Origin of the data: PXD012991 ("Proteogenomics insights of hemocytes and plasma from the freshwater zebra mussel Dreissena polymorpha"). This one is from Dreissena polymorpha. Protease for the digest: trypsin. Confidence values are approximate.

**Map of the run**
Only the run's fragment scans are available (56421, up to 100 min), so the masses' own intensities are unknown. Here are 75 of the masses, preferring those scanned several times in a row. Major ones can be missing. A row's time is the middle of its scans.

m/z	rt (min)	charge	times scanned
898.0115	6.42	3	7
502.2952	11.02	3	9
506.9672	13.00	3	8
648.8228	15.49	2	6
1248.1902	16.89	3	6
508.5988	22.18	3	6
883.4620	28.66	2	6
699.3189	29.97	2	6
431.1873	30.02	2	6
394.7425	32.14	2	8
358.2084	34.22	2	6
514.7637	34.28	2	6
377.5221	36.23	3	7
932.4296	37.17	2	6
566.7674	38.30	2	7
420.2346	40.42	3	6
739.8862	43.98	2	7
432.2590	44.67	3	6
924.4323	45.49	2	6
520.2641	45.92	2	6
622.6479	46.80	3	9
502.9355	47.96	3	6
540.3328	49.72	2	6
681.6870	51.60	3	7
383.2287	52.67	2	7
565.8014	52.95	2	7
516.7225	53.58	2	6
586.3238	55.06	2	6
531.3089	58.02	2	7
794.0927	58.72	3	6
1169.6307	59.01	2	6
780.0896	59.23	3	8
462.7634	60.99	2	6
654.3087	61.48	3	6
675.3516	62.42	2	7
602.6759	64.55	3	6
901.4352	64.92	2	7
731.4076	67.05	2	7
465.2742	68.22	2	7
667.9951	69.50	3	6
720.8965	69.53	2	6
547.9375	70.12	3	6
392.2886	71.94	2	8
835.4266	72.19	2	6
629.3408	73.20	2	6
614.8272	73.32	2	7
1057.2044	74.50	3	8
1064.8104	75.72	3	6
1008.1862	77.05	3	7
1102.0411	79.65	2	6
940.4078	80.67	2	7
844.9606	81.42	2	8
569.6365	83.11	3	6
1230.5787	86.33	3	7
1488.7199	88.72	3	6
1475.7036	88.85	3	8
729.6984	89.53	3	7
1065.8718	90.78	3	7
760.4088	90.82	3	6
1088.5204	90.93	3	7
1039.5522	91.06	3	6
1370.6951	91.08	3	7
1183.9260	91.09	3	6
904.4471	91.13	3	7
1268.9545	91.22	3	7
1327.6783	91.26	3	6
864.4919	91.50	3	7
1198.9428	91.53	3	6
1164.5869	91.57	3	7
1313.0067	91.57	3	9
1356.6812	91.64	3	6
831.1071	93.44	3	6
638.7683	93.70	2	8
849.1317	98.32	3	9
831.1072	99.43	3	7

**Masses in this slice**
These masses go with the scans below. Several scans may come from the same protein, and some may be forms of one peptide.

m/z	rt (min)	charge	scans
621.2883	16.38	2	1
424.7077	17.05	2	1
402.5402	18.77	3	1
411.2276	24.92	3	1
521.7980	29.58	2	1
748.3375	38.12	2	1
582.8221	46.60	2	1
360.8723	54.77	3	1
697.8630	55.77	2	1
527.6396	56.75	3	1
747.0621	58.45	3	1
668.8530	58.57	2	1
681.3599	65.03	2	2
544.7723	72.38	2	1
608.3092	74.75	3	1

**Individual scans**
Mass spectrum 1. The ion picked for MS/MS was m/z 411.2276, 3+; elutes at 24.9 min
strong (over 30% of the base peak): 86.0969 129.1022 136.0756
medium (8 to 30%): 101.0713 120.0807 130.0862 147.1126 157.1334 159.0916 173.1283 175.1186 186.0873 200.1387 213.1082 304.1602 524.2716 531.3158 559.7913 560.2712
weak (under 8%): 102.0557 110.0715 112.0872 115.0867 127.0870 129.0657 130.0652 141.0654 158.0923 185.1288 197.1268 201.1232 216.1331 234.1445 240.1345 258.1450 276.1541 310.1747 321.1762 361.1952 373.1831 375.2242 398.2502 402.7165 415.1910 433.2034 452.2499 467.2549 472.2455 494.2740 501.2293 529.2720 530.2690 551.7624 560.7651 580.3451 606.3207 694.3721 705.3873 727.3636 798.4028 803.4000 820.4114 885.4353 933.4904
Ranking:
1) IANIDRVESSK - confident, 99%
Protein: Caspase family p20 domain-containing protein (DPMN_035546, A0A9D4M9V7)
Peaks accounted for:
| m/z | ion |
|---|---|
| 86.10 | imm L/I |
| 102.06 | imm E |
| 112.09 | imm R-NH3 |
| 129.10 | y1-H2O |
| 130.09 | y1-NH3 |
| 147.11 | y1 |
| 157.13 | a2 |
| 185.13 | b2 |
| 216.13 | y2-H2O |
| 234.14 | y2 |
| 321.18 | y3 |
| 467.25 | y8^2+ |
| 524.27 | y9^2+ |
| 559.79 | y10^2+ |
| 705.39 | y6 |
| 803.40 | y7-NH3 |
| 820.41 | y7 |
| 933.49 | y8 |

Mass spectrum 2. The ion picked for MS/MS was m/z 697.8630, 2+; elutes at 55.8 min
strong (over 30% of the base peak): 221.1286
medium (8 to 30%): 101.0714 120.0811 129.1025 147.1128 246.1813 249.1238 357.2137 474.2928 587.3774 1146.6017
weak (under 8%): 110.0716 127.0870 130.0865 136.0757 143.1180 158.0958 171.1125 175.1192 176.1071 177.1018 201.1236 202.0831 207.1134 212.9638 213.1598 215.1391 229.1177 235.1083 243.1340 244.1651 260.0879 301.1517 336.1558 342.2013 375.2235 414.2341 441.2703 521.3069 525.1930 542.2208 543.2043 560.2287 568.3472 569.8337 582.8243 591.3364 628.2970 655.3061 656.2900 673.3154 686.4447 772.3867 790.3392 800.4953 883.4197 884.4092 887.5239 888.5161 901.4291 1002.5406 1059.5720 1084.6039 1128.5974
Ranking:
1) TFSGDSNVLVEVK - leaning, 75%
Peaks accounted for:
| m/z | ion |
|---|---|
| 120.08 | imm F |
| 129.10 | y1-H2O |
| 130.09 | y1-NH3 |
| 147.11 | y1 |
| 201.12 | int. VE-CO |
| 202.08 | int. SN |
| 207.11 | int. FS-CO |
| 213.16 | int. VL |
| 221.13 | a2 |
| 229.12 | int. VE |
| 235.11 | int. FS |
| 246.18 | y2 |
| 249.12 | b2 |
| 260.09 | int. SGD |
| 301.15 | int. SNV |
| 336.16 | b3 |
| 342.20 | int. LVE |
| 357.21 | y3-H2O |
| 375.22 | y3 |
| 414.23 | int. SNVL |
| 441.27 | int. VLVE |
| 474.29 | y4 |
| 587.38 | y5 |
| 686.44 | y6 |
| 790.34 | b8-H2O |
| 800.50 | y7 |
| 887.52 | y8 |
| 1002.54 | y9 |
| 1059.57 | y10 |
| 1128.60 | y11-H2O |
| 1146.60 | y11 |

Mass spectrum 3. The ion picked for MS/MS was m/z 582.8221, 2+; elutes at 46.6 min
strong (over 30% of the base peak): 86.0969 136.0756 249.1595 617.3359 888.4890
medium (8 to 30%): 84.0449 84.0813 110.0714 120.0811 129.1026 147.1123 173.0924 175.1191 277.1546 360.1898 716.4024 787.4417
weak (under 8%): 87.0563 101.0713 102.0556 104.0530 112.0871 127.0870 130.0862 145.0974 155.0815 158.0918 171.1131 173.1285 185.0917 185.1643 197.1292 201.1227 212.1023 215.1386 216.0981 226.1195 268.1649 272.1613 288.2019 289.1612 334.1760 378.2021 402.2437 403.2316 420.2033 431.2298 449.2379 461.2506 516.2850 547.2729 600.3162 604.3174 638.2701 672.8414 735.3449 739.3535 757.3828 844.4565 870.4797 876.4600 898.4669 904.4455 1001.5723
Ranking:
1) YITAVTNIGGR - confident, 99%
Protein: Myosin ID (DPMN_061933, A0A9D4HHM2)
Peaks accounted for:
| m/z | ion |
|---|---|
| 86.10 | imm L/I |
| 87.06 | imm N |
| 112.09 | imm R-NH3 |
| 136.08 | imm Y |
| 145.10 | int. TA-CO |
| 155.08 | int. TA-H2O |
| 158.09 | y1-NH3 |
| 171.11 | int. AV |
| 173.09 | int. TA |
| 173.13 | int. VT-CO |
| 175.12 | y1 |
| 197.13 | int. IT-H2O |
| 201.12 | int. VT |
| 215.14 | int. IT |
| 216.10 | int. TN |
| 249.16 | a2 |
| 272.16 | int. TAV |
| 277.15 | b2 |
| 289.16 | y3 |
| 360.19 | b3-H2O |
| 378.20 | b3 |
| 402.24 | y4 |
| 431.23 | b4-H2O |
| 449.24 | b4 |
| 516.29 | y5 |
| 617.34 | y6 |
| 716.40 | y7 |
| 787.44 | y8 |
| 870.48 | y9-H2O |
| 888.49 | y9 |
| 1001.57 | y10 |

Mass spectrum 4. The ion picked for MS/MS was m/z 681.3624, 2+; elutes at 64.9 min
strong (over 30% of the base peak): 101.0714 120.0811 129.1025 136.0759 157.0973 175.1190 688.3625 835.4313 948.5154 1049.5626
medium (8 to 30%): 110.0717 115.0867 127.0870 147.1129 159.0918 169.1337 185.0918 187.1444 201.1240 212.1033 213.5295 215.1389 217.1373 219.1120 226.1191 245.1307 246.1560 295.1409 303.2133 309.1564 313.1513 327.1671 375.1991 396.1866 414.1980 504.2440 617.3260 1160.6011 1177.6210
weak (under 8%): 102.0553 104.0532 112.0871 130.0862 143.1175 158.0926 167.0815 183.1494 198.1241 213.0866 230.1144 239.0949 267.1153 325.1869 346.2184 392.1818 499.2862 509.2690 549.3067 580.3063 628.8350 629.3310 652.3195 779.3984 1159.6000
Ranking:
1) SPQTLFALEEAR - fairly confident, 90%
Protein: Myosin ID (DPMN_061933, A0A9D4HHM2)
Peaks accounted for:
| m/z | ion |
|---|---|
| 101.07 | imm Q |
| 102.06 | imm E |
| 112.09 | imm R-NH3 |
| 120.08 | imm F |
| 157.10 | a2 |
| 158.09 | y1-NH3 |
| 167.08 | b2-H2O |
| 175.12 | y1 |
| 185.09 | b2 |
| 187.14 | int. TL-CO |
| 198.12 | int. PQ-CO |
| 212.10 | int. QT-H2O |
| 215.14 | int. TL |
| 219.11 | int. FA |
| 226.12 | int. PQ |
| 230.11 | int. QT |
| 246.16 | y2 |
| 295.14 | b3-H2O |
| 309.16 | int. PQT-H2O |
| 313.15 | b3 |
| 327.17 | int. PQT |
| 375.20 | y3 |
| 396.19 | b4-H2O |
| 414.20 | b4 |
| 504.24 | y4 |
| 509.27 | b5-H2O |
| 580.31 | y10-H2O^2+ |
| 617.33 | y5 |
| 628.84 | y11-H2O^2+ |
| 629.33 | y11-NH3^2+ |
| 688.36 | y6 |
| 835.43 | y7 |
| 948.52 | y8 |
| 1049.56 | y9 |
| 1160.60 | y10-NH3 |
| 1177.62 | y10 |

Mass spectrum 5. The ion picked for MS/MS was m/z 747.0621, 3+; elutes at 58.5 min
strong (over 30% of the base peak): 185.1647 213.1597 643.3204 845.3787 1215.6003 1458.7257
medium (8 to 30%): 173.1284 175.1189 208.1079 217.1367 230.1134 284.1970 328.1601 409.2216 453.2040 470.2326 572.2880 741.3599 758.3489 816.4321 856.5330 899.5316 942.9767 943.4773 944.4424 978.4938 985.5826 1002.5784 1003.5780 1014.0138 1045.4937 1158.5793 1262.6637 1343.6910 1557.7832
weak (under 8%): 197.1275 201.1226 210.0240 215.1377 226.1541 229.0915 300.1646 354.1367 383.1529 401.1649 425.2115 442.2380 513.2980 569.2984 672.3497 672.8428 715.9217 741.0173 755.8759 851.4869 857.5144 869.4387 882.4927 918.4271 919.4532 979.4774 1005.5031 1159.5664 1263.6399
Ranking:
1) VIAAGGNVVDKGLTVSDAYYAR - confident, 99%
Protein: Myosin ID (DPMN_061933, A0A9D4HHM2)
Peaks accounted for:
| m/z | ion |
|---|---|
| 173.13 | int. TV-CO |
| 175.12 | y1 |
| 185.16 | a2 |
| 197.13 | int. LT-H2O |
| 201.12 | int. TV |
| 213.16 | b2 |
| 215.14 | int. LT |
| 229.09 | int. GGN |
| 284.20 | b3 |
| 328.16 | int. GGNV |
| 409.22 | y3 |
| 572.29 | y4 |
| 643.32 | y5 |
| 672.35 | y12^2+ |
| 758.35 | y6 |
| 845.38 | y7 |
| 942.98 | y18^2+ |
| 943.48 | y18^2+ isotope |
| 944.44 | y8 |
| 978.49 | y19^2+ |
| 1005.50 | y20-NH3^2+ |
| 1014.01 | y20^2+ |
| 1045.49 | y9 |
| 1158.58 | y10 |
| 1215.60 | y11 |
| 1343.69 | y12 |
| 1458.73 | y13 |
| 1557.78 | y14 |

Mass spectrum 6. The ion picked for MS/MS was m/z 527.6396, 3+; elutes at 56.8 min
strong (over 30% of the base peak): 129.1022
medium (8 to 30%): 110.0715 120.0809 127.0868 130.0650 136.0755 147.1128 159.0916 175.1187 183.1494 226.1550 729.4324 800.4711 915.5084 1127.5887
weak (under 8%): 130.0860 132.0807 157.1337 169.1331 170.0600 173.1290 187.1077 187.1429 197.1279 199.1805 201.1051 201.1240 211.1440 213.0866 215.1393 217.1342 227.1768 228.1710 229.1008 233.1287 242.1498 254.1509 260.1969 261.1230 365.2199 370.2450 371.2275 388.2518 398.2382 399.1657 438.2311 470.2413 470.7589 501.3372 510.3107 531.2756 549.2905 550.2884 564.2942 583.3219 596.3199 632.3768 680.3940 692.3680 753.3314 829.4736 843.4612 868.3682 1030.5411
Ranking:
1) KVPKPDWPMLQLK via the M+1 peak - confident, 99%
Protein: Myosin ID (DPMN_061933, A0A9D4HHM2)
Peaks accounted for:
| m/z | ion |
|---|---|
| 129.10 | y1-H2O |
| 130.09 | y1-NH3 |
| 147.11 | y1 |
| 159.09 | imm W |
| 211.14 | b2-NH3 |
| 228.17 | b2 |
| 260.20 | y2 |
| 365.22 | y6^2+ |
| 370.25 | y3-H2O |
| 371.23 | y3-NH3 |
| 388.25 | y3 |
| 399.17 | int. PDW |
| 438.23 | int. PKPD |
| 470.24 | int. PMLQ |
| 501.34 | y4 |
| 531.28 | b9-H2O^2+ |
| 564.29 | y9^2+ |
| 583.32 | int. PMLQL |
| 632.38 | y5 |
| 729.43 | y6 |
| 915.51 | y7 |
| 1030.54 | y8 |
| 1127.59 | y9 |

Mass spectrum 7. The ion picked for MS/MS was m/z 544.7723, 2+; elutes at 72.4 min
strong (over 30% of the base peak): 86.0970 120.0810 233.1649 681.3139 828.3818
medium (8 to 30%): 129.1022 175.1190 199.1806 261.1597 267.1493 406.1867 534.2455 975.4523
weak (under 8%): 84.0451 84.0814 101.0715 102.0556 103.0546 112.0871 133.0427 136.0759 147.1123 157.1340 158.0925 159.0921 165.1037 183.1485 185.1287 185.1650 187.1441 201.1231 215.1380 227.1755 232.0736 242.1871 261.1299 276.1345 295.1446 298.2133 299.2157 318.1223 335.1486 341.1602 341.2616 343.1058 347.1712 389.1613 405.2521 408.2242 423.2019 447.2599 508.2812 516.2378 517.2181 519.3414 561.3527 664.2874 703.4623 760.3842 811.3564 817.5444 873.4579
Ranking:
1) LFFFQAC(+57.02)R - confident, 99%
Protein: Caspase family p20 domain-containing protein (DPMN_035546, A0A9D4M9V7)
Peaks accounted for:
| m/z | ion |
|---|---|
| 84.05 | imm Q-NH3 |
| 86.10 | imm L/I |
| 101.07 | imm Q |
| 112.09 | imm R-NH3 |
| 120.08 | imm F |
| 133.04 | imm C(cam) |
| 158.09 | y1-NH3 |
| 175.12 | y1 |
| 232.07 | int. AC(+57.02) |
| 233.16 | a2 |
| 261.16 | b2 |
| 267.15 | int. FF-CO |
| 276.13 | int. FQ |
| 295.14 | int. FF |
| 318.12 | y2-NH3 |
| 335.15 | y2 |
| 341.16 | y5^2+ |
| 347.17 | int. FQA |
| 389.16 | y3-NH3 |
| 406.19 | y3 |
| 408.22 | b3 |
| 423.20 | int. FFQ |
| 516.24 | y4-H2O |
| 517.22 | y4-NH3 |
| 534.25 | y4 |
| 664.29 | y5-NH3 |
| 681.31 | y5 |
| 811.36 | y6-NH3 |
| 828.38 | y6 |
| 975.45 | y7 |

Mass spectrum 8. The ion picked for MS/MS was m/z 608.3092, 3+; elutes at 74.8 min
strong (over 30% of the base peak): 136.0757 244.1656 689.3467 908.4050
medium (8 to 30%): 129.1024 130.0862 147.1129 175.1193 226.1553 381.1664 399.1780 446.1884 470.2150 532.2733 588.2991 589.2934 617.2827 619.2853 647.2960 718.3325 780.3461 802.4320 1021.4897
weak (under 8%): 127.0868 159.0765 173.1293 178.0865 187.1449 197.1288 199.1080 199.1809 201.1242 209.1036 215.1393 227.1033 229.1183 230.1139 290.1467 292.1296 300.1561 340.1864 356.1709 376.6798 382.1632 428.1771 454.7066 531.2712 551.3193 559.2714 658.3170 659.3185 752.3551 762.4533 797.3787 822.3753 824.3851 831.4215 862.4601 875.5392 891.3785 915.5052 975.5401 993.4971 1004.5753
Ranking:
1) NFHAFYQLITGATDPK - confident, 99%
Protein: Myosin ID (DPMN_061933, A0A9D4HHM2)
Peaks accounted for:
| m/z | ion |
|---|---|
| 129.10 | y1-H2O |
| 130.09 | y1-NH3 |
| 136.08 | imm Y |
| 147.11 | y1 |
| 159.08 | int. TG |
| 187.14 | int. IT-CO |
| 197.13 | int. IT-H2O |
| 209.10 | int. HA |
| 215.14 | int. IT |
| 226.16 | y2-H2O |
| 230.11 | int. TGA |
| 244.17 | y2 |
| 292.13 | int. YQ |
| 356.17 | int. FHA |
| 381.17 | b3-H2O |
| 382.16 | b6-NH3^2+ |
| 399.18 | b3 |
| 446.19 | b7-NH3^2+ |
| 454.71 | b7^2+ |
| 470.22 | b4 |
| 559.27 | b9-NH3^2+ |
| 588.30 | y6 |
| 617.28 | b5 |
| 689.35 | y7 |
| 752.36 | a6 |
| 780.35 | b6 |
| 802.43 | y8 |
| 891.38 | b7-NH3 |
| 908.41 | b7 |
| 993.50 | a8 |
| 1021.49 | b8 |

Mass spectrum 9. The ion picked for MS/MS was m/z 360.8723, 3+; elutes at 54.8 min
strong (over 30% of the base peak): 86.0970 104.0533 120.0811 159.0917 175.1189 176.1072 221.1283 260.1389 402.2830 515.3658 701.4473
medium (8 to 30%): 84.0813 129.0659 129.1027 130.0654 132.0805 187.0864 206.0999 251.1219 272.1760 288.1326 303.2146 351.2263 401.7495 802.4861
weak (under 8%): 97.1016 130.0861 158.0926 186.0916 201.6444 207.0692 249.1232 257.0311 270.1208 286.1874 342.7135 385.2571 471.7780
Ranking:
1) MFTWLVKR - tentative, 50%
2) MFTWIVKR - tentative, 50%
Protein: Myosin ID (DPMN_061933, A0A9D4HHM2)
Fragments explained for the first candidate:
| m/z | ion |
|---|---|
| 84.08 | imm K-NH3 |
| 86.10 | imm L/I |
| 104.05 | imm M |
| 120.08 | imm F |
| 158.09 | y1-NH3 |
| 159.09 | imm W |
| 175.12 | y1 |
| 201.64 | y3^2+ |
| 221.13 | int. FT-CO |
| 249.12 | int. FT |
| 251.12 | a2 |
| 260.14 | int. TW-CO |
| 286.19 | y2-NH3 |
| 288.13 | int. TW |
| 303.21 | y2 |
| 342.71 | y5-NH3^2+ |
| 351.23 | y5^2+ |
| 385.26 | y3-NH3 |
| 401.75 | y6^2+ |
| 402.28 | y3 |
| 515.37 | y4 |
| 701.45 | y5 |
| 802.49 | y6 |

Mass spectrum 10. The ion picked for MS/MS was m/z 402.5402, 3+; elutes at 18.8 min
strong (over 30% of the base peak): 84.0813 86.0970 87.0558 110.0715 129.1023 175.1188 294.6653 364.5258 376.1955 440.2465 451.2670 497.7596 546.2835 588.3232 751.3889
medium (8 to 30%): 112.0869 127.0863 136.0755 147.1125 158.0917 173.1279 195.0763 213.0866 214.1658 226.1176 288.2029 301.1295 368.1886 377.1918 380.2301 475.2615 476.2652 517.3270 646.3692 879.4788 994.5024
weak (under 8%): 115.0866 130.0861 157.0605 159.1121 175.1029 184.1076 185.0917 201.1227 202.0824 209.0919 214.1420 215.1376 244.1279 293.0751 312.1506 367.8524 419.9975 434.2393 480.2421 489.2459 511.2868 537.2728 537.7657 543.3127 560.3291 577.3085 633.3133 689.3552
Ranking:
1) NPDKYHYIR - confident, 99%
Protein: Myosin ID (DPMN_061933, A0A9D4HHM2)
Peaks accounted for:
| m/z | ion |
|---|---|
| 84.08 | imm K-NH3 |
| 86.10 | imm L/I |
| 87.06 | a1 |
| 110.07 | imm H |
| 112.09 | imm R-NH3 |
| 136.08 | imm Y |
| 158.09 | y1-NH3 |
| 175.12 | y1 |
| 184.11 | a2 |
| 185.09 | int. PD-CO |
| 195.08 | b2-NH3 |
| 213.09 | int. PD |
| 244.13 | int. DK |
| 288.20 | y2 |
| 294.67 | y4^2+ |
| 301.13 | b5-NH3^2+ |
| 364.53 | y8^3+ |
| 376.20 | y5^2+ |
| 434.24 | y3-NH3 |
| 440.25 | y6^2+ |
| 451.27 | y3 |
| 489.25 | y7-NH3^2+ |
| 497.76 | y7^2+ |
| 537.27 | y8-H2O^2+ |
| 537.77 | y8-NH3^2+ |
| 546.28 | y8^2+ |
| 588.32 | y4 |
| 751.39 | y5 |
| 879.48 | y6 |
| 994.50 | y7 |

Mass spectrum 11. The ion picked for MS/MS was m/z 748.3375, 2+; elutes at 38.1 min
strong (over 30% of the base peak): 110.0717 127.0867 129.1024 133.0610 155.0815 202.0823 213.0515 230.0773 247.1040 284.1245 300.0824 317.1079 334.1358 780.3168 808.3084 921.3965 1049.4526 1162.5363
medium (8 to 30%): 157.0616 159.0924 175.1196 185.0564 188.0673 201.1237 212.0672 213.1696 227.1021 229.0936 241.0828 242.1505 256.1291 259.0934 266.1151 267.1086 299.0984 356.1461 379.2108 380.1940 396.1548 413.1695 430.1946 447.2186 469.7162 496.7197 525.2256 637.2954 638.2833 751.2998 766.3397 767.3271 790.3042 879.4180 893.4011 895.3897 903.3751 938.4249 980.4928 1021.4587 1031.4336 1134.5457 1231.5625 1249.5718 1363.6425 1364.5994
Ranking:
1) GPEEEEHIQLSNN - confident, 99%
Protein: Cytochrome b561 domain-containing protein (DPMN_063238, A0A9D4CA48)
Peaks accounted for:
| m/z | ion |
|---|---|
| 110.07 | imm H |
| 127.09 | a2 |
| 133.06 | y1 |
| 155.08 | b2 |
| 201.12 | int. LS |
| 202.08 | int. SN |
| 227.10 | int. PE |
| 229.09 | y2-H2O |
| 230.08 | y2-NH3 |
| 241.08 | int. EE-H2O |
| 242.15 | int. IQ |
| 247.10 | y2 |
| 256.13 | a3 |
| 259.09 | int. EE |
| 266.12 | b3-H2O |
| 267.11 | int. EH |
| 284.12 | b3 |
| 317.11 | y3-NH3 |
| 334.14 | y3 |
| 356.15 | int. PEE |
| 379.21 | int. HIQ |
| 380.19 | int. EHI |
| 396.15 | int. EEH |
| 413.17 | b4 |
| 430.19 | y4-NH3 |
| 447.22 | y4 |
| 525.23 | b9^2+ |
| 780.32 | a7 |
| 790.30 | b7-H2O |
| 808.31 | b7 |
| 893.40 | a8 |
| 903.38 | b8-H2O |
| 921.40 | b8 |
| 1021.46 | a9 |
| 1031.43 | b9-H2O |
| 1049.45 | b9 |
| 1134.55 | a10 |
| 1162.54 | b10 |
| 1231.56 | b11-H2O |
| 1249.57 | b11 |

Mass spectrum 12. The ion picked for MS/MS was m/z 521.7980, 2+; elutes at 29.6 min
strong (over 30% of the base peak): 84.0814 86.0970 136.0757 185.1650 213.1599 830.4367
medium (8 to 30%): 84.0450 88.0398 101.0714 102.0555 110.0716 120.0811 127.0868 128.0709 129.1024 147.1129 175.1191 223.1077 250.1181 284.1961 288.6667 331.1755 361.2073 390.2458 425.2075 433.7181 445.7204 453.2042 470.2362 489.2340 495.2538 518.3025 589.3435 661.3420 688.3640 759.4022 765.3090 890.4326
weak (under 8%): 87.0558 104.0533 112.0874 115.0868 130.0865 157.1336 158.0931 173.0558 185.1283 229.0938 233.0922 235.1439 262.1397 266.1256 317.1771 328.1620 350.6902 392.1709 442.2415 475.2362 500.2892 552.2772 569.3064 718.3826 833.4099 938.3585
Compared with scan 5, the neutral mass is about 1196.58 Da lighter. The peaks in common include scan 5's b2 and b3. Shifted by that mass: scan 5's y12 to 147.11 (y1 here), y13 to 262.14 (y2 here), y14 to 361.21 (y3 here).
Ranking:
1) VIAAGGNVVDK - confident, 99%
Protein: Myosin ID (DPMN_061933, A0A9D4HHM2)
Peaks accounted for:
| m/z | ion |
|---|---|
| 84.08 | imm K-NH3 |
| 86.10 | imm L/I |
| 87.06 | imm N |
| 88.04 | imm D |
| 129.10 | y1-H2O |
| 130.09 | y1-NH3 |
| 147.11 | y1 |
| 185.17 | a2 |
| 213.16 | b2 |
| 229.09 | int. GGN |
| 262.14 | y2 |
| 284.20 | b3 |
| 328.16 | int. GGNV |
| 361.21 | y3 |
| 688.36 | y7 |
| 759.40 | y8 |
| 830.44 | y9 |

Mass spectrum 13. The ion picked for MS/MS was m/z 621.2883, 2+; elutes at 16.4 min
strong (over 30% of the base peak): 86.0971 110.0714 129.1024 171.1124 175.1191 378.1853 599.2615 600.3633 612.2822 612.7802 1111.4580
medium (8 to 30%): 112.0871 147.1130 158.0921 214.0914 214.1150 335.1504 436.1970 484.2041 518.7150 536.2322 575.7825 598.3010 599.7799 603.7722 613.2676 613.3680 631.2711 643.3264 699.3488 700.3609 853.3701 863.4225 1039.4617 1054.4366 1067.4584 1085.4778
Ranking:
1) LGSNDRYTC(+57.02)R - confident, 99%
Protein: Myosin ID (DPMN_061933, A0A9D4HHM2)
Peaks accounted for:
| m/z | ion |
|---|---|
| 86.10 | imm L/I |
| 112.09 | imm R-NH3 |
| 158.09 | y1-NH3 |
| 171.11 | b2 |
| 175.12 | y1 |
| 335.15 | y2 |
| 378.19 | y5^2+ |
| 436.20 | y3 |
| 484.20 | y7-NH3^2+ |
| 536.23 | y8^2+ |
| 599.26 | y4 |
| 612.28 | parent-H2O^2+ |
| 612.78 | parent-NH3^2+ |
| 853.37 | y6-NH3 |
| 1039.46 | a9 |
| 1054.44 | y8-NH3 |
| 1067.46 | b9 |
| 1111.46 | y9-NH3 |

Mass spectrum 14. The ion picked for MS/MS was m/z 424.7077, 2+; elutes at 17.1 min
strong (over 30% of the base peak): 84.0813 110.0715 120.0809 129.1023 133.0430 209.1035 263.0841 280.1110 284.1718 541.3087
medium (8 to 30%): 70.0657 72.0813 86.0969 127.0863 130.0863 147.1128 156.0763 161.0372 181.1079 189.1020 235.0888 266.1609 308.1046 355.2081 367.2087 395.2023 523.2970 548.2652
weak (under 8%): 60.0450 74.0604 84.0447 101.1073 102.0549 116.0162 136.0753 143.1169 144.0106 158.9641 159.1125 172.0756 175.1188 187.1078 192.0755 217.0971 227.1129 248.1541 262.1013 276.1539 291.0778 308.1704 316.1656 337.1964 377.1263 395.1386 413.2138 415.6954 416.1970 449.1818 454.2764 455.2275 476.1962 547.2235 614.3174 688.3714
Ranking:
1) C(+57.02)FSVAHK - confident, 99%
Protein: Caspase family p20 domain-containing protein (DPMN_035546, A0A9D4M9V7)
Peaks accounted for:
| m/z | ion |
|---|---|
| 60.05 | imm S |
| 72.08 | imm V |
| 84.08 | imm K-NH3 |
| 101.11 | imm K |
| 110.07 | imm H |
| 120.08 | imm F |
| 129.10 | y1-H2O |
| 130.09 | y1-NH3 |
| 133.04 | a1 |
| 147.11 | y1 |
| 159.11 | int. SV-CO |
| 181.11 | int. AH-CO |
| 187.11 | int. SV |
| 209.10 | int. AH |
| 266.16 | y2-H2O |
| 280.11 | a2 |
| 284.17 | y2 |
| 308.10 | b2 |
| 308.17 | int. VAH |
| 337.20 | y3-H2O |
| 355.21 | y3 |
| 377.13 | b3-H2O |
| 395.14 | b3 |
| 395.20 | int. SVAH |
| 416.20 | parent-NH3^2+ |
| 454.28 | y4 |
| 476.20 | b4-H2O |
| 523.30 | y5-H2O |
| 541.31 | y5 |
| 688.37 | y6 |

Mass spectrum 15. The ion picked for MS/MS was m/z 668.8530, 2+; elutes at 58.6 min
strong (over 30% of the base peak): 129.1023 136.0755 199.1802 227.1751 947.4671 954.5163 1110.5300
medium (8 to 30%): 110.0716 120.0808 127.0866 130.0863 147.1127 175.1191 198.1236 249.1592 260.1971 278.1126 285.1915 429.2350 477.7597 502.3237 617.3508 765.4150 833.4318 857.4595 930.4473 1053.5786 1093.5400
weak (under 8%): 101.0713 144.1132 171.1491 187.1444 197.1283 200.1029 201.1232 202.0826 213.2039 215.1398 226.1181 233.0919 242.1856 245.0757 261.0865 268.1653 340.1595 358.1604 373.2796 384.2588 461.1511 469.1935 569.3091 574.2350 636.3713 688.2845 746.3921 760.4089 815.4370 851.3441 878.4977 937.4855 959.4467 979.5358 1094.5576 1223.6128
Ranking:
1) LLYNSEDELIK - confident, 99%
Protein: Myosin ID (DPMN_061933, A0A9D4HHM2)
Peaks accounted for:
| m/z | ion |
|---|---|
| 129.10 | y1-H2O |
| 130.09 | y1-NH3 |
| 136.08 | imm Y |
| 147.11 | y1 |
| 199.18 | a2 |
| 202.08 | int. NS |
| 227.18 | b2 |
| 242.19 | y2-H2O |
| 245.08 | int. ED |
| 260.20 | y2 |
| 278.11 | int. YN |
| 358.16 | int. DEL |
| 373.28 | y3 |
| 461.15 | int. SEDE |
| 502.32 | y4 |
| 617.35 | y5 |
| 746.39 | y6 |
| 833.43 | y7 |
| 930.45 | y8-NH3 |
| 947.47 | y8 |
| 1110.53 | y9 |
| 1223.61 | y10 |

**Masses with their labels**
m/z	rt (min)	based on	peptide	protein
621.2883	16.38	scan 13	LGSNDRYTC(+57.02)R	Myosin ID (A0A9D4HHM2)
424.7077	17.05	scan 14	C(+57.02)FSVAHK	Caspase family p20 domain-containing protein (A0A9D4M9V7)
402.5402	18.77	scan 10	NPDKYHYIR	Myosin ID (A0A9D4HHM2)
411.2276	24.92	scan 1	IANIDRVESSK	Caspase family p20 domain-containing protein (A0A9D4M9V7)
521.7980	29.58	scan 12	VIAAGGNVVDK	Myosin ID (A0A9D4HHM2)
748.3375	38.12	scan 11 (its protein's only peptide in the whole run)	GPEEEEHIQLSNN	Cytochrome b561 domain-containing protein (A0A9D4CA48) (rests on one peptide)
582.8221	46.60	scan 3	YITAVTNIGGR	Myosin ID (A0A9D4HHM2)
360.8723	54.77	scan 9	MFTWLVKR (I or L uncertain)	Myosin ID (A0A9D4HHM2)
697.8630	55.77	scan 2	TFSGDSNVLVEVK (uncertain)	-
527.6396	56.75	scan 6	KVPKPDWPMLQLK via the M+1 peak	Myosin ID (A0A9D4HHM2)
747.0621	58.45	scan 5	VIAAGGNVVDKGLTVSDAYYAR	Myosin ID (A0A9D4HHM2)
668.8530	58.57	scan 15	LLYNSEDELIK	Myosin ID (A0A9D4HHM2)
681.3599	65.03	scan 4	SPQTLFALEEAR	Myosin ID (A0A9D4HHM2)
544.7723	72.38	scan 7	LFFFQAC(+57.02)R	Caspase family p20 domain-containing protein (A0A9D4M9V7)
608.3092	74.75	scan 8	NFHAFYQLITGATDPK	Myosin ID (A0A9D4HHM2)

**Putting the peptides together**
- Scans 1, 7 and 14: 3 peptides of Caspase family p20 domain-containing protein (DPMN_035546, A0A9D4M9V7). These scans cover residues 146-153, 200-210 and 321-327 of its 363 residues.
- Scans 3, 4, 5, 6, 8, 9, 10, 12, 13 and 15: 10 peptides of Myosin ID (DPMN_061933, A0A9D4HHM2). These scans cover residues 120-130, 202-217, 226-234, 325-346, 357-364, 485-494, 540-550, 688-699 and 796-808 of its 1010 residues.